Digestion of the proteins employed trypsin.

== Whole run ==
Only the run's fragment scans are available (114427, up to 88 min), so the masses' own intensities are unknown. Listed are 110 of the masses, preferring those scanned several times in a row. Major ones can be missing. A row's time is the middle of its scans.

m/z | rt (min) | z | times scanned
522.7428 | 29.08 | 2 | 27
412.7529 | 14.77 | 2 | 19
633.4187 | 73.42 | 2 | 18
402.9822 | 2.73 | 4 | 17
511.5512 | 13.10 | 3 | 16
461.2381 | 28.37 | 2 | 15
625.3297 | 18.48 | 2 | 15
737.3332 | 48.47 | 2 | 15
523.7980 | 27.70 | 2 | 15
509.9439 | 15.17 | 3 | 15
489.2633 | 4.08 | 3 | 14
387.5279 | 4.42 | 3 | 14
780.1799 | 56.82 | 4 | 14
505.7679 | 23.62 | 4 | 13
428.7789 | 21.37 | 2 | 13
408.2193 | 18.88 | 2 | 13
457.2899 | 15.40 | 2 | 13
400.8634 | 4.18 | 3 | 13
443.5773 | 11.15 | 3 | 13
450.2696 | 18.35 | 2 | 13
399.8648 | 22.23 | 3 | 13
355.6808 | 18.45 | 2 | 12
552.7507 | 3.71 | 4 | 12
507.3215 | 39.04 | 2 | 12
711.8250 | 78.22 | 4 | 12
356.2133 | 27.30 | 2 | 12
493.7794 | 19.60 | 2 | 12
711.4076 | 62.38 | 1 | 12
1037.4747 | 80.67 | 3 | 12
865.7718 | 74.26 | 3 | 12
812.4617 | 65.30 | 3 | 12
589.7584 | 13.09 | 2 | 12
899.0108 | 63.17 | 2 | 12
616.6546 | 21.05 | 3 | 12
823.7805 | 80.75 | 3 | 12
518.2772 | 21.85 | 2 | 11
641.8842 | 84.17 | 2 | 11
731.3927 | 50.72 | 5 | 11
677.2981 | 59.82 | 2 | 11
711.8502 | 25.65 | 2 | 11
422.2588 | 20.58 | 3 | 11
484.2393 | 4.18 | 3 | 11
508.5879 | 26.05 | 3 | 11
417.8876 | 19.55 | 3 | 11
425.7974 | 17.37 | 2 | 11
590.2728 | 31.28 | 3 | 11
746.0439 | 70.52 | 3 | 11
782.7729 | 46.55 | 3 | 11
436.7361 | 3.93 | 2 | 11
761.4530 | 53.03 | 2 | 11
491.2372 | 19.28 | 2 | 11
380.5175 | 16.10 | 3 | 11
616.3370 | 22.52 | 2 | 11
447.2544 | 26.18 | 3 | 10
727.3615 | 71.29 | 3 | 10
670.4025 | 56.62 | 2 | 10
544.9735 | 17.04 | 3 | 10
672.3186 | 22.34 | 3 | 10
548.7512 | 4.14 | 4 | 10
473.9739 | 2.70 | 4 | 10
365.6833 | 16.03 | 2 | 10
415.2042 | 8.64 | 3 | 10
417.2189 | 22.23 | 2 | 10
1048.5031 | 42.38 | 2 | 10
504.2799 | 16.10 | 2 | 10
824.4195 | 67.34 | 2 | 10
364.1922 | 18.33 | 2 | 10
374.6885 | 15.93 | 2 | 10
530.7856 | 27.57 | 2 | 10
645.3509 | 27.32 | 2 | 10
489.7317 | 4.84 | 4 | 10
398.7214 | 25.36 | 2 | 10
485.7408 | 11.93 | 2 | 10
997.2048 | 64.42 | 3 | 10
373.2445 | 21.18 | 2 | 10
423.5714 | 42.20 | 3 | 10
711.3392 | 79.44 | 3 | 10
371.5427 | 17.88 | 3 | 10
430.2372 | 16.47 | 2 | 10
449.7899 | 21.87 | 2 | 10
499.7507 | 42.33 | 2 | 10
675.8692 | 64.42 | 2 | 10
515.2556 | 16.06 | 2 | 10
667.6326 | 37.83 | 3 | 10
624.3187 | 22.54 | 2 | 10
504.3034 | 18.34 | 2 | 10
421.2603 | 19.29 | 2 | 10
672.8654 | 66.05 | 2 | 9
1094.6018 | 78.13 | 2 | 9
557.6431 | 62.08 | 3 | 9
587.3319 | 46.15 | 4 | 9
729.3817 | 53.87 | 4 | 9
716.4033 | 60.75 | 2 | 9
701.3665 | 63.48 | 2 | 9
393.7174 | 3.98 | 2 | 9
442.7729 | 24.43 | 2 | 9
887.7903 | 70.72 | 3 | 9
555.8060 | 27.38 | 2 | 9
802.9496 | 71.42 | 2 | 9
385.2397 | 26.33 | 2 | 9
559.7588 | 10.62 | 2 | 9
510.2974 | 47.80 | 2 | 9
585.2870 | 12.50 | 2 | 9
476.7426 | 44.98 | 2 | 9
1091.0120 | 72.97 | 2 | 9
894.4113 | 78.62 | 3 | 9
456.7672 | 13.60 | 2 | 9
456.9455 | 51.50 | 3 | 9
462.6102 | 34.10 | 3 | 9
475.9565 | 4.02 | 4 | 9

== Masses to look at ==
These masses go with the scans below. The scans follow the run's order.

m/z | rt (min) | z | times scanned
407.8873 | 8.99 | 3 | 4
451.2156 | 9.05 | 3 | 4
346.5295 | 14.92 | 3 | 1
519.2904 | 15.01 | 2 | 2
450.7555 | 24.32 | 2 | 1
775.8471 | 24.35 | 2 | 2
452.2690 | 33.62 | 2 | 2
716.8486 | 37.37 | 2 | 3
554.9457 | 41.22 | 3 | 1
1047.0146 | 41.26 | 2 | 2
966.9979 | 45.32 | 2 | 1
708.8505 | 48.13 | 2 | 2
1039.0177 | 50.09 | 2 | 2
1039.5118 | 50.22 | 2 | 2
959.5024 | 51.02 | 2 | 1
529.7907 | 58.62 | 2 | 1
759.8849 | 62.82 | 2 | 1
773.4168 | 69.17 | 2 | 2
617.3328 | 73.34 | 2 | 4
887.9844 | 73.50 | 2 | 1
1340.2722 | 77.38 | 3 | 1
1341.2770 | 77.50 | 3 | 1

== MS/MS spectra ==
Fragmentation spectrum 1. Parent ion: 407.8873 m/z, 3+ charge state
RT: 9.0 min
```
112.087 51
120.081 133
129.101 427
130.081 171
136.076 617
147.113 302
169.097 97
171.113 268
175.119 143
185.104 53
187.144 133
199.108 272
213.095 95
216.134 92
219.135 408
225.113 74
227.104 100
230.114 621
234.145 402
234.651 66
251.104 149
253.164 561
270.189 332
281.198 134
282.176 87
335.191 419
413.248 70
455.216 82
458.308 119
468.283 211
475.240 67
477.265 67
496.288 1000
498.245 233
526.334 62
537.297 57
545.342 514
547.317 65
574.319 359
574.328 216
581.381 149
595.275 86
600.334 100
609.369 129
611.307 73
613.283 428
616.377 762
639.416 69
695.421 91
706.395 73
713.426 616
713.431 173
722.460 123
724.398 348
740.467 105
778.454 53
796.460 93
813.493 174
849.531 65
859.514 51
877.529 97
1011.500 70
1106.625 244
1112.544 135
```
Best candidate: IRPELDYTSK
ID confidence: 0.99
Other candidates: n/a
Peak identities:
  112.09 R-NH3 immonium
  129.10 y1-H2O
  136.08 Y immonium
  147.11 y1
  175.12 b3-H2O^2
  216.13 y2-H2O
  234.15 y2
  253.16 b2-NH3
  270.19 b2
  335.19 y3
  455.22 PELD internal
  496.29 b4
  595.28 y5-H2O
  609.37 b5
  613.28 y5
  706.40 b6-H2O
  724.40 b6

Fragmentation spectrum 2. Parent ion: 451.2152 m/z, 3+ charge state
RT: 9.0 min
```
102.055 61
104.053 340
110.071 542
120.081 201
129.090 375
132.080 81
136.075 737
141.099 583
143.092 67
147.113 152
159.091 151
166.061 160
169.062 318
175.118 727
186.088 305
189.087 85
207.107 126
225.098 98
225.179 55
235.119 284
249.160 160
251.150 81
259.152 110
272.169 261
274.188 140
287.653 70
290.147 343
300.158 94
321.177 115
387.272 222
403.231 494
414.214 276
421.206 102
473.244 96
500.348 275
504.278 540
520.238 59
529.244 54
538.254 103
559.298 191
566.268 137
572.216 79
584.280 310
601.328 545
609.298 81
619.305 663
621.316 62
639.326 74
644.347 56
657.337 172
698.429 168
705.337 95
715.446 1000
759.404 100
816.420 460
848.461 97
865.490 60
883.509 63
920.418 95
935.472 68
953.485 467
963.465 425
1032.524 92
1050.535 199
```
Best candidate: YIHSTMDTLDR
ID confidence: 0.99
Other candidates: n/a
Peak identities:
  104.05 M immonium
  110.07 H immonium
  136.08 Y immonium
  175.12 y1
  249.16 a2
  290.15 y2
  403.23 y3
  414.21 b3
  504.28 y4
  529.24 y9-H2O^2
  584.28 b5-H2O
  619.31 y5
  920.42 y8-H2O

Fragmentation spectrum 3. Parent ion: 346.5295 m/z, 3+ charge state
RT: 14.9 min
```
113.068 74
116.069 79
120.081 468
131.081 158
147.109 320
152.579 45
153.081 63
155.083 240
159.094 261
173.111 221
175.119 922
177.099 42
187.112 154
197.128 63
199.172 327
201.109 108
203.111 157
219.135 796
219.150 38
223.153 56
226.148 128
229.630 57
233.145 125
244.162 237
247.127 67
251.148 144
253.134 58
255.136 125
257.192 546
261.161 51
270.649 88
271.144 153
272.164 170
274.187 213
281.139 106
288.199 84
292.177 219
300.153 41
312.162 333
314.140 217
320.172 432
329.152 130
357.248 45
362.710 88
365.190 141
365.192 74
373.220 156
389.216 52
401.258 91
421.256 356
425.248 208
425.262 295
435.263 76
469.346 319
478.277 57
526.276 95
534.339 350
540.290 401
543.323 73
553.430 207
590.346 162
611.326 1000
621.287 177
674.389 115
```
Best candidate: EALIADIHR
ID confidence: 0.95
Other candidates: n/a
Peak identities:
  175.12 y1
  270.65 y4^2
  300.15 IAD internal
  362.71 y6^2
  425.26 y3
  540.29 y4
  611.33 y5

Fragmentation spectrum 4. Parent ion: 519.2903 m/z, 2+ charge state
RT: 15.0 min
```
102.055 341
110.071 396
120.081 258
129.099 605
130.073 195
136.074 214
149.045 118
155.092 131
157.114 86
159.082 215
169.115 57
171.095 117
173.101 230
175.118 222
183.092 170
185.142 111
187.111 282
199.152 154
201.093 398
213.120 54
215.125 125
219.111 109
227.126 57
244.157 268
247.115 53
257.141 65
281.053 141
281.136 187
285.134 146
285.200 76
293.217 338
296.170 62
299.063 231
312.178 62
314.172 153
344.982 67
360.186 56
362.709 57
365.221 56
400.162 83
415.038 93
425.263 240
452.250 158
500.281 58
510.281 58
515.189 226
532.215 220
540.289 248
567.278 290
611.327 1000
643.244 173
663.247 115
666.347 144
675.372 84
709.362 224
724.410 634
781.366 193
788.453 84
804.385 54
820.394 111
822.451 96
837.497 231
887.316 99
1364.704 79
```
Same neutral mass as scan 3, at another charge and at about the same time. The peaks in common include that scan's y1, y3, y4, y5 and y6^2.
Best candidate: EALIADIHR
ID confidence: 0.99
Other candidates: n/a
Peak identities:
  102.06 a1
  110.07 H immonium
  175.12 y1
  312.18 y2
  314.17 b3
  362.71 y6^2
  425.26 y3
  510.28 parent-H2O^2
  540.29 y4
  611.33 y5
  724.41 y6
  837.50 y7

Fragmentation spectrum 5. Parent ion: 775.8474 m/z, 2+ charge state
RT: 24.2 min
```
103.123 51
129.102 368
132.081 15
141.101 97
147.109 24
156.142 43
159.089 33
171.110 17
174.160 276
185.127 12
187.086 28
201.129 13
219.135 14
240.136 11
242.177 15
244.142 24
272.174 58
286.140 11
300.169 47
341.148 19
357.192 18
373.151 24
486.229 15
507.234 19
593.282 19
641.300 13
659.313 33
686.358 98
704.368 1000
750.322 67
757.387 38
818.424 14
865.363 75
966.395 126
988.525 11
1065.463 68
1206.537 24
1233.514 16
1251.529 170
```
Best candidate: LWGEVTENDSMNR
ID confidence: 0.99
Other candidates: n/a
Peak identities:
  159.09 W immonium
  272.17 a2
  286.14 GEV internal
  300.17 b2
  357.19 b3
  373.15 WGE internal
  507.23 y4
  686.36 b6
  966.40 y8
  1065.46 y9
  1233.51 y11-H2O
  1251.53 y11

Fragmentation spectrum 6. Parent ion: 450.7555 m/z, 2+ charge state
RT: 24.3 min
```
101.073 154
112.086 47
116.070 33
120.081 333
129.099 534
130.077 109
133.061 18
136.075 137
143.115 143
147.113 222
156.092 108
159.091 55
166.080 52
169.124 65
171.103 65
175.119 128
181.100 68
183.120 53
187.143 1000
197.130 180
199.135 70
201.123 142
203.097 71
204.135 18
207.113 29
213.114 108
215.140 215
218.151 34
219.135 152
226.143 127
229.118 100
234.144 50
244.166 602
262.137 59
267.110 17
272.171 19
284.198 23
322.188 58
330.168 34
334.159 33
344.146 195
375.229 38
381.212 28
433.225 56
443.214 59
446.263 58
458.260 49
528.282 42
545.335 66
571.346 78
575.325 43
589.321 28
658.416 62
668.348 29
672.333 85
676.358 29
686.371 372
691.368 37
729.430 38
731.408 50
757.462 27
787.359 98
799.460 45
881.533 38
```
Best candidate: TLDIDVPK
ID confidence: 0.99
Other candidates: n/a
Peak identities:
  147.11 y1
  187.14 a2
  197.13 b2-H2O
  215.14 b2
  244.17 y2
  330.17 b3
  344.15 DID internal
  443.21 DIDV internal
  458.26 y4
  571.35 y5
  686.37 y6
  799.46 y7

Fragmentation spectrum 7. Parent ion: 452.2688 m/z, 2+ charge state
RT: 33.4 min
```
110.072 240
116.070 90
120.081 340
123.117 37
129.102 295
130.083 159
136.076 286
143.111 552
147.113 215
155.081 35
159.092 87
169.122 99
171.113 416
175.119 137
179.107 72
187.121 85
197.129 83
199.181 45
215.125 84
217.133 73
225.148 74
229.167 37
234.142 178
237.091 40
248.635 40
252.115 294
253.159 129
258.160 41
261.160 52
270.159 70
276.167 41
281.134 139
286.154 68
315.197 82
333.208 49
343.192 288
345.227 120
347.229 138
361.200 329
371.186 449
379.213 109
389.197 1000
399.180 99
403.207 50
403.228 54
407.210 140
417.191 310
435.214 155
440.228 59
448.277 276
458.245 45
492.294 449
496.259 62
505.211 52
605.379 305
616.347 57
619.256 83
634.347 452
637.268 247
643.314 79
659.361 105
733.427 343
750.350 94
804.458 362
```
Best candidate: VAVWTLSK
ID confidence: 0.99
Other candidates: n/a
Peak identities:
  129.10 y1-H2O
  147.11 y1
  159.09 W immonium
  171.11 b2
  234.14 y2
  347.23 y3
  448.28 y4
  616.35 y5-H2O
  634.35 y5
  733.43 y6
  804.46 y7

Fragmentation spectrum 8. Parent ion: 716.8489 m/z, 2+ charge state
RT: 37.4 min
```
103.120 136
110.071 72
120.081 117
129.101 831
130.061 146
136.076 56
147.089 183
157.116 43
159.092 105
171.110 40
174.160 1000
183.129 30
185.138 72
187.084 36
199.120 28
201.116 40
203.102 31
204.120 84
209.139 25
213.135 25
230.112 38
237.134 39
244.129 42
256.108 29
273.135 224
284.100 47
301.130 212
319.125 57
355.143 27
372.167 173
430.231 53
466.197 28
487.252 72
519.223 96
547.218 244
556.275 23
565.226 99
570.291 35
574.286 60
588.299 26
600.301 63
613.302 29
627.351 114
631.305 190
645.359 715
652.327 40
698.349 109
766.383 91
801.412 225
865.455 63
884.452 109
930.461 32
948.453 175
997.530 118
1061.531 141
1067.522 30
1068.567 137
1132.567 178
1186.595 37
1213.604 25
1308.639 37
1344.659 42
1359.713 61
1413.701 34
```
Best candidate: NWALM(ox)GLGSGPEGK
ID confidence: 0.99
Other candidates: n/a
Peak identities:
  129.10 y1-H2O
  159.09 W immonium
  273.14 a2
  284.10 b2-NH3
  301.13 b2
  355.14 b3-NH3
  372.17 b3
  430.23 y4
  487.25 y5
  556.28 y6-H2O
  574.29 y6
  631.31 y7
  801.41 y9
  884.45 y10-CH4SO
  948.45 y10
  997.53 y11-CH4SO
  1061.53 y11
  1068.57 y12-CH4SO
  1132.57 y12

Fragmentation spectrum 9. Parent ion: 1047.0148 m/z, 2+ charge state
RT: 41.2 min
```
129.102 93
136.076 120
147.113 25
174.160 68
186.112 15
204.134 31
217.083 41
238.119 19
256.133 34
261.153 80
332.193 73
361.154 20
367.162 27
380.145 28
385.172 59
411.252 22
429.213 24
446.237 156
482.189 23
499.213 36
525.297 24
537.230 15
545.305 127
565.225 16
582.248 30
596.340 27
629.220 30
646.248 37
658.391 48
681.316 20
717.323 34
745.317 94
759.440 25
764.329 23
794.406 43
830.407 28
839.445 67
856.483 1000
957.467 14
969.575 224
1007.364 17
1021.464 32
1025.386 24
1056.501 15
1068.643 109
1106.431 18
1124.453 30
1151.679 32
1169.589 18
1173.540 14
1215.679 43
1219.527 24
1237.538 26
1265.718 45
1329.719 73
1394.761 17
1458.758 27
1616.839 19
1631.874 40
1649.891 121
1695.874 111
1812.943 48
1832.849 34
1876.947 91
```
Best candidate: TDYPGTENM(ox)VIPTIVNAGGK
ID confidence: 0.99
Other candidates: n/a
Peak identities:
  129.10 y1-H2O
  136.08 Y immonium
  147.11 y1
  204.13 y2
  217.08 b2
  261.15 y3
  332.19 y4
  361.15 NM(ox)V internal
  380.15 b3
  385.17 PGTE internal
  429.21 y5-NH3
  446.24 y5
  499.21 PGTEN internal
  545.31 y6
  596.34 PTIVNA internal
  646.25 PGTENM(ox) internal
  658.39 y7
  759.44 y8
  856.48 y9
  969.58 y10
  1007.36 b9-H2O
  1025.39 b9
  1068.64 y11
  1106.43 b10-H2O
  1124.45 b10
  1151.68 y12-CH4SO
  1173.54 b11-CH4SO
  1215.68 y12
  1219.53 b11-H2O
  1237.54 b11
  1265.72 y13-CH4SO
  1329.72 y13
  1394.76 y14-CH4SO
  1458.76 y14
  1616.84 y16
  1649.89 y17-CH4SO
  1695.87 y17-H2O
  1812.94 y18-CH4SO
  1832.85 b17
  1876.95 y18

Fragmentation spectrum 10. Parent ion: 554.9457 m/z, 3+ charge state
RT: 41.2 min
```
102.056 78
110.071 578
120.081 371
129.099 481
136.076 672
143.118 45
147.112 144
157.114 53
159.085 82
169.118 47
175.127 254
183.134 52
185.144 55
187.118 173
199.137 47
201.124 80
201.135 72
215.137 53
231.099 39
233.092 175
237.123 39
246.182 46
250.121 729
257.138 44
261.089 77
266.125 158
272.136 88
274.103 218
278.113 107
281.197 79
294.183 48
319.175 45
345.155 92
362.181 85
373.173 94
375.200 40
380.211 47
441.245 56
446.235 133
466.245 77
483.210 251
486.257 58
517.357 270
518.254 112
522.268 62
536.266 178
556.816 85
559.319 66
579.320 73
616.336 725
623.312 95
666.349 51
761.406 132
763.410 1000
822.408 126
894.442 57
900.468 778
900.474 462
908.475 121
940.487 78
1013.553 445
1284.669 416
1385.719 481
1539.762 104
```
Best candidate: NYTGDVLHFGLAAER
ID confidence: 0.99
Other candidates: n/a
Peak identities:
  102.06 E immonium
  110.07 H immonium
  120.08 F immonium
  136.08 Y immonium
  250.12 a2
  261.09 b2-NH3
  274.10 TGD internal
  278.11 b2
  373.17 TGDV internal
  375.20 y3
  446.24 y4
  556.82 y10^2
  559.32 y5
  616.34 y6
  763.41 y7
  900.47 y8
  1013.55 y9
  1284.67 y12
  1385.72 y13

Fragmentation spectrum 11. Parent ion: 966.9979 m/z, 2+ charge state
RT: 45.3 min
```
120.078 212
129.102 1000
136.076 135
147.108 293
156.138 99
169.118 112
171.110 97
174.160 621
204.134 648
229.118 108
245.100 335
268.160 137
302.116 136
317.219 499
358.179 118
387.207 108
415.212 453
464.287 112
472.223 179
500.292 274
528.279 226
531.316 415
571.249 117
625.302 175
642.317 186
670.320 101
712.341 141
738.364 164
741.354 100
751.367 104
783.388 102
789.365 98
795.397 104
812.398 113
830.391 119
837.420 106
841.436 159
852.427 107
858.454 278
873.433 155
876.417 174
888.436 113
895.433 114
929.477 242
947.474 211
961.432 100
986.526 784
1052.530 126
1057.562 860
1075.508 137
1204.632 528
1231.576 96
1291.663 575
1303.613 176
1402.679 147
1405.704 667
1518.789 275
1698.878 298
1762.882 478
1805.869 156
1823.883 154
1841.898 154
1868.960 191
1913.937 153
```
Best candidate: LGPM(ox)LNSFAGANNVDVIGK
ID confidence: 0.99
Other candidates: n/a
Peak identities:
  129.10 y1-H2O
  171.11 b2
  204.13 y2
  302.12 GPM(ox) internal
  317.22 y3
  358.18 PM(ox)L internal
  464.29 b5-CH4SO
  472.22 PM(ox)LN internal
  500.29 a5
  528.28 b5
  531.32 y5
  625.30 b6-NH3
  712.34 b7-NH3
  841.44 y8-NH3
  858.45 y8
  873.43 y17-NH3^2
  876.42 b8
  947.47 b9
  986.53 y10
  1057.56 y11
  1075.51 b11
  1204.63 y12
  1291.66 y13
  1303.61 b13
  1402.68 b14
  1405.70 y14
  1518.79 y15
  1698.88 y17-CH4SO
  1762.88 y17

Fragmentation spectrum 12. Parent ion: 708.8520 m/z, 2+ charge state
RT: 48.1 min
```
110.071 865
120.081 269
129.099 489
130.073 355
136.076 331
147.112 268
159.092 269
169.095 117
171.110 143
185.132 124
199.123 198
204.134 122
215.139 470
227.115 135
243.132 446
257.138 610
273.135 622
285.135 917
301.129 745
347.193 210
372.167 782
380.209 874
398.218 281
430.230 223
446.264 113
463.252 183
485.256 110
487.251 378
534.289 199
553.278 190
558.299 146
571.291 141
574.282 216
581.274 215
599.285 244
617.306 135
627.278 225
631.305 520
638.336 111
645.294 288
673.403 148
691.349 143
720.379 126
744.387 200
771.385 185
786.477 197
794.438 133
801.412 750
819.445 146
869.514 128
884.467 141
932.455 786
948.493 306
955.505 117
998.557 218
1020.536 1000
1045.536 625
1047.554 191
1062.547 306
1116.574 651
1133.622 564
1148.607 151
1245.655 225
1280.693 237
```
Compared with scan 8, the neutral mass is about 15.99 Da lighter. Recurring here: that scan's b2, b3, y4, y5, y6, y7 and y9. Shifted by that mass: scan 8's y10 to 932.46, y11 to 1045.54, y12 to 1116.57.
Best candidate: NWALMGLGSGPEGK
ID confidence: 0.99
Other candidates: n/a
Peak identities:
  147.11 y1
  159.09 W immonium
  204.13 y2
  273.14 a2
  301.13 b2
  372.17 b3
  430.23 y4
  485.26 b4
  487.25 y5
  574.28 y6
  631.31 y7
  744.39 y8
  801.41 y9
  932.46 y10
  1045.54 y11
  1116.57 y12

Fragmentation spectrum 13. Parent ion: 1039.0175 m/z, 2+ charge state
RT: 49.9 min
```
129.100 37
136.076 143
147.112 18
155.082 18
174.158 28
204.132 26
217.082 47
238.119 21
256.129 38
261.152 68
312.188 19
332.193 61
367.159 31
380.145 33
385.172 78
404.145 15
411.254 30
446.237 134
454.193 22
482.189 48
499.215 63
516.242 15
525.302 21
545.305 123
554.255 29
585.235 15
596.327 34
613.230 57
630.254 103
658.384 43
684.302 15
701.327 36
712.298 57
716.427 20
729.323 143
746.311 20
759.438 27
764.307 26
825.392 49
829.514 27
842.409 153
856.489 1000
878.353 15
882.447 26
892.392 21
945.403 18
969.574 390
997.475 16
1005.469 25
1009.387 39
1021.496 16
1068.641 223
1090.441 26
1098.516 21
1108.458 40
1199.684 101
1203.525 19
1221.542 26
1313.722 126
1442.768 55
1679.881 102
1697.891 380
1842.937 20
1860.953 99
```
Relative to scan 9, the neutral mass is about 15.99 Da lighter. The peaks in common include scan 9's y4, y5, y6, y7, y8, y9, y10 and y11. Shifted by that mass: scan 9's b9 to 1009.39, b10 to 1108.46, b11 to 1221.54, y12 to 1199.68, y13 to 1313.72.
Best candidate: TDYPGTENMVIPTIVNAGGK
ID confidence: 0.99
Other candidates: n/a
Peak identities:
  136.08 Y immonium
  147.11 y1
  155.08 PG internal
  204.13 y2
  217.08 b2
  238.12 PGT-H2O internal
  256.13 PGT internal
  261.15 y3
  332.19 y4
  380.15 b3
  385.17 PGTE internal
  446.24 y5
  499.22 PGTEN internal
  525.30 PTIVN internal
  545.31 y6
  630.25 PGTENM internal
  658.38 y7
  759.44 y8
  764.31 b7
  856.49 y9
  878.35 b8
  969.57 y10
  1009.39 b9
  1068.64 y11
  1090.44 b10-H2O
  1108.46 b10
  1199.68 y12
  1203.53 b11-H2O
  1221.54 b11
  1313.72 y13
  1442.77 y14
  1679.88 y17-H2O
  1697.89 y17
  1842.94 y18-H2O
  1860.95 y18

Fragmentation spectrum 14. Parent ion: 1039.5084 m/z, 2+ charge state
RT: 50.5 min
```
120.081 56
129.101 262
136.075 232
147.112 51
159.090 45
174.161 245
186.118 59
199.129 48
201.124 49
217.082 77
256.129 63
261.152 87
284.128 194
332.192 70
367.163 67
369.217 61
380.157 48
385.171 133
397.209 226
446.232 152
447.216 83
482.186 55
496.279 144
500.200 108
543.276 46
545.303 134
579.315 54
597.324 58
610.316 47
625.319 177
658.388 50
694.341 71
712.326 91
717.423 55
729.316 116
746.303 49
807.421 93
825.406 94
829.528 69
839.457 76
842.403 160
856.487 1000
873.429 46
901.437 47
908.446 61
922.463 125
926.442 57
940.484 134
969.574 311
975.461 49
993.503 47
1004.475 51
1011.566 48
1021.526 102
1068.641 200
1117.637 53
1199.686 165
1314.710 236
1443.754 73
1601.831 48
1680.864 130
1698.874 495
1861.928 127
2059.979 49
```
Compared with scan 13, this peptide measures about 0.98 Da heavier. Shared peaks include scan 13's y4, y5, y6, y7, y9, y10, y11 and y12. Shifted by that mass: scan 13's y13 to 1314.71, y14 to 1443.75, y17 to 1698.87, y18 to 1861.93.
Best candidate: TDYPGTEN(deam)MVIPTIVNAGGK
ID confidence: 0.99
Other candidates: n/a
Peak identities:
  129.10 y1-H2O
  136.08 Y immonium
  147.11 y1
  217.08 b2
  256.13 PGT internal
  261.15 y3
  332.19 y4
  385.17 PGTE internal
  446.23 y5
  500.20 PGTEN(deam) internal
  545.30 y6
  658.39 y7
  746.30 b7-H2O
  839.46 y9-NH3
  856.49 y9
  922.46 y18-H2O^2
  969.57 y10
  1068.64 y11
  1199.69 y12
  1314.71 y13
  1443.75 y14
  1601.83 y16
  1680.86 y17-H2O
  1698.87 y17
  1861.93 y18

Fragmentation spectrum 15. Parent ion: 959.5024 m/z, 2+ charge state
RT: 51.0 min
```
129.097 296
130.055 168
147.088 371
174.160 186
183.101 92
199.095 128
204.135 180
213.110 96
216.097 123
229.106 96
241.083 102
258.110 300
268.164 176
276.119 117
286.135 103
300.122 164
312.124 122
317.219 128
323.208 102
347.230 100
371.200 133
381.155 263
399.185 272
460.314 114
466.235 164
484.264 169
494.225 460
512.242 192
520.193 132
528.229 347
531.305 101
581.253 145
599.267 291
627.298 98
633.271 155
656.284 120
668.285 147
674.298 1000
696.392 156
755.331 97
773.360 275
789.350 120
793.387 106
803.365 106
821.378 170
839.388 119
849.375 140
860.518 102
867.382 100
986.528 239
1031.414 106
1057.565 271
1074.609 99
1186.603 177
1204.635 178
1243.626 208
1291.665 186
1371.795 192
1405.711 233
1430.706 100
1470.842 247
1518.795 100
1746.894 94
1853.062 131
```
Best candidate: LGPMLNSFAGANNVDVIGK as its M+1 isotope
ID confidence: 0.99
Other candidates: n/a
Peak identities:
  204.14 y2
  268.16 b3
  317.22 y3
  986.53 y10
  1057.57 y11
  1204.64 y12
  1291.67 y13
  1405.71 y14
  1518.80 y15
  1746.89 y17

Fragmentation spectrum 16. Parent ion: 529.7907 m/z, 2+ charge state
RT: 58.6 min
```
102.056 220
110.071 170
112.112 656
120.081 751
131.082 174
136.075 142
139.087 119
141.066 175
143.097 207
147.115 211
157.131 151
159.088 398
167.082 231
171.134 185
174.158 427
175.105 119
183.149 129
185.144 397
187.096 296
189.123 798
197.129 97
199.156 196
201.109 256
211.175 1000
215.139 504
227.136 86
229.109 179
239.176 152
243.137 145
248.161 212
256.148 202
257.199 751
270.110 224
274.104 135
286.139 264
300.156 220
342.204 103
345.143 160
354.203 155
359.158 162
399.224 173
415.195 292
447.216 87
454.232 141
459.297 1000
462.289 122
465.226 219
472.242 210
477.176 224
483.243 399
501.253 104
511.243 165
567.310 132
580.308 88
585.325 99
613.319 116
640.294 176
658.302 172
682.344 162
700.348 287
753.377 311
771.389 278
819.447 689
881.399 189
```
Best candidate: GTEALLDAVVA
ID confidence: 0.99
Other candidates: n/a
Peak identities:
  102.06 E immonium
  131.08 a2
  141.07 b2-H2O
  189.12 y2
  270.11 b3-H2O
  359.16 b4
  454.23 b5-H2O
  472.24 b5
  567.31 b6-H2O
  585.33 b6
  682.34 b7-H2O
  700.35 b7
  753.38 b8-H2O
  771.39 b8

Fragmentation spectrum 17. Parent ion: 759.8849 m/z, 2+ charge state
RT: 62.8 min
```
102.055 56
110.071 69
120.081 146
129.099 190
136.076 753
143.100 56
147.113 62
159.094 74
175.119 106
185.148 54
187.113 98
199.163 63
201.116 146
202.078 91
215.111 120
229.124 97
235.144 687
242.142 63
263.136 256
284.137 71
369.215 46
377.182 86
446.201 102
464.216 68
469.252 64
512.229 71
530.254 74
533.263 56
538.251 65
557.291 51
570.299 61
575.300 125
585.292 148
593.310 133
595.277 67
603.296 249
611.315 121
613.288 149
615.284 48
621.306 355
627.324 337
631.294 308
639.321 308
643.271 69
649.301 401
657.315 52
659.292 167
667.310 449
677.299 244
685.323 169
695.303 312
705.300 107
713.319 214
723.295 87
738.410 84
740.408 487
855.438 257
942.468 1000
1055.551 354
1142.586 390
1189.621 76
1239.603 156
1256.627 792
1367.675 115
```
Best candidate: YVNSLSDLGTFFR
ID confidence: 0.99
Other candidates: n/a
Peak identities:
  120.08 F immonium
  136.08 Y immonium
  175.12 y1
  235.14 a2
  263.14 b2
  377.18 b3
  446.20 b4-H2O
  464.22 b4
  469.25 y3
  570.30 y4
  627.32 y5
  740.41 y6
  855.44 y7
  942.47 y8
  1055.55 y9
  1142.59 y10
  1239.60 y11-NH3
  1256.63 y11

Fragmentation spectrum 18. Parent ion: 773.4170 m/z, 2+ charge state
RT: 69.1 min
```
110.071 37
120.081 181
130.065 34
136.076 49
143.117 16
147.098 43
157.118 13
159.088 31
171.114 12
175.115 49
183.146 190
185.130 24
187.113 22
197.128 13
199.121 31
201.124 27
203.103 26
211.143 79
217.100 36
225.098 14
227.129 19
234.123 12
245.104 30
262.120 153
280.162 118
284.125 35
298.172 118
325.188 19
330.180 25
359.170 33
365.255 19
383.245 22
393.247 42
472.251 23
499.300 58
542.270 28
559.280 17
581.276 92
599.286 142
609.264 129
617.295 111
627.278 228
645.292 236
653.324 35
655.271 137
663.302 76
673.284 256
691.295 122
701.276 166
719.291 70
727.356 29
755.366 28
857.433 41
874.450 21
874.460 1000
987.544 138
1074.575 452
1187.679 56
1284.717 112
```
Best candidate: FNPISLPMFPGGIR
ID confidence: 0.90
Other candidates: n/a
Peak identities:
  120.08 F immonium
  143.12 GI-CO internal
  171.11 GI internal
  201.12 IS internal
  211.14 PI internal
  234.12 a2
  262.12 b2
  325.19 NPI internal
  359.17 b3
  472.25 b4
  499.30 y5
  542.27 b5-NH3
  559.28 b5
  857.43 y8-NH3
  874.46 y8
  987.54 y9
  1074.58 y10
  1187.68 y11
  1284.72 y12

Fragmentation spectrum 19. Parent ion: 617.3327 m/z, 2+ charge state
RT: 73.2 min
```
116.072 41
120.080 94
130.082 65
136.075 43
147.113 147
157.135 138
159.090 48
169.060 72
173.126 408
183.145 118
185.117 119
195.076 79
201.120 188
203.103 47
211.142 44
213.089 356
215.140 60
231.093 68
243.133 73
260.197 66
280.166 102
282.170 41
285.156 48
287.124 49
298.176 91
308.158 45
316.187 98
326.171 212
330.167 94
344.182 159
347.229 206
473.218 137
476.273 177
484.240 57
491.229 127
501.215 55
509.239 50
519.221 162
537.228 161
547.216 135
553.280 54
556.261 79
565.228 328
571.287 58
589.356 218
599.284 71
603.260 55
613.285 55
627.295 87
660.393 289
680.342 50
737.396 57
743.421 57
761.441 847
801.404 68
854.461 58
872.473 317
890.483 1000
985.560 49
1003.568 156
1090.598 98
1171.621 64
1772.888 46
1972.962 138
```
Best candidate: (ac)-TSLETALESLK
ID confidence: 0.99
Other candidates: n/a
Peak identities:
  116.07 a1
  147.11 y1
  203.10 a2
  213.09 b2-H2O
  215.14 LE-CO internal
  243.13 LE internal
  260.20 y2
  316.19 a3
  326.17 b3-H2O
  330.17 SLE internal
  344.18 b3
  347.23 y3
  476.27 y4
  556.26 b5-H2O
  589.36 y5
  627.30 b6-H2O
  660.39 y6
  761.44 y7
  872.47 y8-H2O
  890.48 y8
  985.56 y9-H2O
  1003.57 y9
  1090.60 y10

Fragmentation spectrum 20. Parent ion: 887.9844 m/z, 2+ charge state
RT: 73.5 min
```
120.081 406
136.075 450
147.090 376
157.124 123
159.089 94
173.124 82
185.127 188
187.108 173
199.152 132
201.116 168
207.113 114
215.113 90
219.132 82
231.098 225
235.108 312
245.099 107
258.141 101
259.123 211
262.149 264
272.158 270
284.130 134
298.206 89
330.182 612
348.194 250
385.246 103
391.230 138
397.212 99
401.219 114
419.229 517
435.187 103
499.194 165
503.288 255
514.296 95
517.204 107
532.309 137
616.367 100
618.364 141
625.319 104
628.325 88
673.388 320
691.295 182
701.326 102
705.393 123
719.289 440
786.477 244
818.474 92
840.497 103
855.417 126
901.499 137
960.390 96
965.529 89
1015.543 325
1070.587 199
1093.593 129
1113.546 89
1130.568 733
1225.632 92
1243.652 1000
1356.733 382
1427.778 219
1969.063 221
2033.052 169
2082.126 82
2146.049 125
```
Best candidate: FSLAIIDNDLGLNIEK
ID confidence: 0.99
Other candidates: n/a
Peak identities:
  120.08 F immonium
  185.13 LA internal
  207.11 a2
  235.11 b2
  272.16 SLA internal
  330.18 b3-H2O
  348.19 b3
  385.25 SLAI internal
  401.22 b4-H2O
  419.23 b4
  503.29 y4
  532.31 b5
  616.37 y5
  673.39 y6
  705.39 y13-H2O^2
  786.48 y7
  901.50 y8
  1015.54 y9
  1113.55 y10-NH3
  1130.57 y10
  1225.63 y11-H2O
  1243.65 y11
  1356.73 y12
  1427.78 y13

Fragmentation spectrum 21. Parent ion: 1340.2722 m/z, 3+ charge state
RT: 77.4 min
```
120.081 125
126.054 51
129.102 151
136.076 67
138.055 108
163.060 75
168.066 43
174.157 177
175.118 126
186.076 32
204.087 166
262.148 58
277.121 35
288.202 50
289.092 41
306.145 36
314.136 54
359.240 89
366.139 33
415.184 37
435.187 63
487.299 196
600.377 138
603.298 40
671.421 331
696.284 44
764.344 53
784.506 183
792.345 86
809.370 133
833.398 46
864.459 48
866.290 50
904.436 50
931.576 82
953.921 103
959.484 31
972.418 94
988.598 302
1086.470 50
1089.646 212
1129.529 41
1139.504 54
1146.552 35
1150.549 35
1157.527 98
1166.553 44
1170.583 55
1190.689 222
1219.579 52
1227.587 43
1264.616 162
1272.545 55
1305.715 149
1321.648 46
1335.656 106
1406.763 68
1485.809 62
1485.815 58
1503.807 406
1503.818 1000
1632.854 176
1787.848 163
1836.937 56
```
Best candidate: YSTTENLYNADESSMDM(ox)LTGFEPTDTTGFIAIQAIR
ID confidence: 0.55
Other candidates: YSTTENLYNADESSM(ox)DMLTGFEPTDTTGFIAIQAIR - 0.45
Peak identities, taking the likeliest candidate:
  120.08 F immonium
  136.08 Y immonium
  175.12 y1
  277.12 FE internal
  288.20 y2
  306.15 TGF internal
  314.14 PTD internal
  359.24 y3
  415.18 PTDT internal
  435.19 b4-H2O
  487.30 y4
  600.38 y5
  671.42 y6
  696.28 b6
  784.51 y7
  792.35 b7-NH3
  809.37 b7
  931.58 y8
  972.42 b8
  988.60 y9
  1086.47 b9
  1089.65 y10
  1139.50 b10-H2O
  1157.53 b10
  1190.69 y11
  1272.55 b11
  1305.72 y12
  1406.76 y13
  1485.81 y14-H2O
  1503.82 y14
  1632.85 y15
  1836.94 y17

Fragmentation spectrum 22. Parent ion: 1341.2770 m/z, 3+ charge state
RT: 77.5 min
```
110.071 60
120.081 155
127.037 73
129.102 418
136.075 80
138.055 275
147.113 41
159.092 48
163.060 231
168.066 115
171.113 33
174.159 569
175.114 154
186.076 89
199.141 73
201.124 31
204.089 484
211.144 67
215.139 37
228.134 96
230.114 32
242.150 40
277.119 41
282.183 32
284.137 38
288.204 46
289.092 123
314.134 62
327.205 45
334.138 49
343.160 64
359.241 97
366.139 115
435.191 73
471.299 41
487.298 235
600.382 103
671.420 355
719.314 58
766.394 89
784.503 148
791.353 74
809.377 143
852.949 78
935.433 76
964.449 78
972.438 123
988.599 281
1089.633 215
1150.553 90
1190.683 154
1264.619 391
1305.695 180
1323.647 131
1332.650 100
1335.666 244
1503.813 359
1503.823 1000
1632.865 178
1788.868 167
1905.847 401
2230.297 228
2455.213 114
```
Best candidate: YSTTENLYNADESSMDM(ox)LTGFEPTDTTGFIAIQAIR as its M+3 isotope
ID confidence: 0.40
Other candidates: YSTTENLYNADESSM(ox)DMLTGFEPTDTTGFIAIQAIR as its M+3 isotope - 0.25; YSTTENLYN(deam)ADESSM(ox)DMLTGFEPTDTTGFIAIQAIR as its M+2 isotope - 0.20
Peak identities, taking the likeliest candidate:
  120.08 F immonium
  136.08 Y immonium
  288.20 y2
  314.13 PTD internal
  334.14 b3-H2O
  359.24 y3
  435.19 b4-H2O
  487.30 y4
  600.38 y5
  671.42 y6
  784.50 y7
  791.35 b7-H2O
  809.38 b7
  972.44 b8
  988.60 y9
  1089.63 y10
  1190.68 y11
  1305.70 y12
  1503.81 y14
  1632.87 y15

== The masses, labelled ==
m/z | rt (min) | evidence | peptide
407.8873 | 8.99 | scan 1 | IRPELDYTSK
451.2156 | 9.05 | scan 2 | YIHSTMDTLDR
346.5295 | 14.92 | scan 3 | EALIADIHR
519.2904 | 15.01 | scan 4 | EALIADIHR
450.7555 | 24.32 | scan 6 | TLDIDVPK
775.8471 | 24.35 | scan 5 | LWGEVTENDSMNR
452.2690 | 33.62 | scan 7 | VAVWTLSK
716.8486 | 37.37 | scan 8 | NWALM(ox)GLGSGPEGK
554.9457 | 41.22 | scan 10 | NYTGDVLHFGLAAER
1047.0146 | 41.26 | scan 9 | TDYPGTENM(ox)VIPTIVNAGGK
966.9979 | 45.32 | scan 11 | LGPM(ox)LNSFAGANNVDVIGK
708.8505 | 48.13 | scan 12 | NWALMGLGSGPEGK
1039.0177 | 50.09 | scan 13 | TDYPGTENMVIPTIVNAGGK
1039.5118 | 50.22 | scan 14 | TDYPGTEN(deam)MVIPTIVNAGGK
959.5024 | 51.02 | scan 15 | LGPMLNSFAGANNVDVIGK as its M+1 isotope
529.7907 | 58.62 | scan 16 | GTEALLDAVVA
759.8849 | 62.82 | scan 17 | YVNSLSDLGTFFR
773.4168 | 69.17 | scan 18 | FNPISLPMFPGGIR
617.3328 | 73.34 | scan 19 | (ac)-TSLETALESLK
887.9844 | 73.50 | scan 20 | FSLAIIDNDLGLNIEK
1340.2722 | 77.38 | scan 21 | YSTTENLYNADESSMDM(ox)LTGFEPTDTTGFIAIQAIR (site uncertain)
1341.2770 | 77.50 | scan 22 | YSTTENLYNADESSMDM(ox)LTGFEPTDTTGFIAIQAIR as its M+3 isotope (modification uncertain)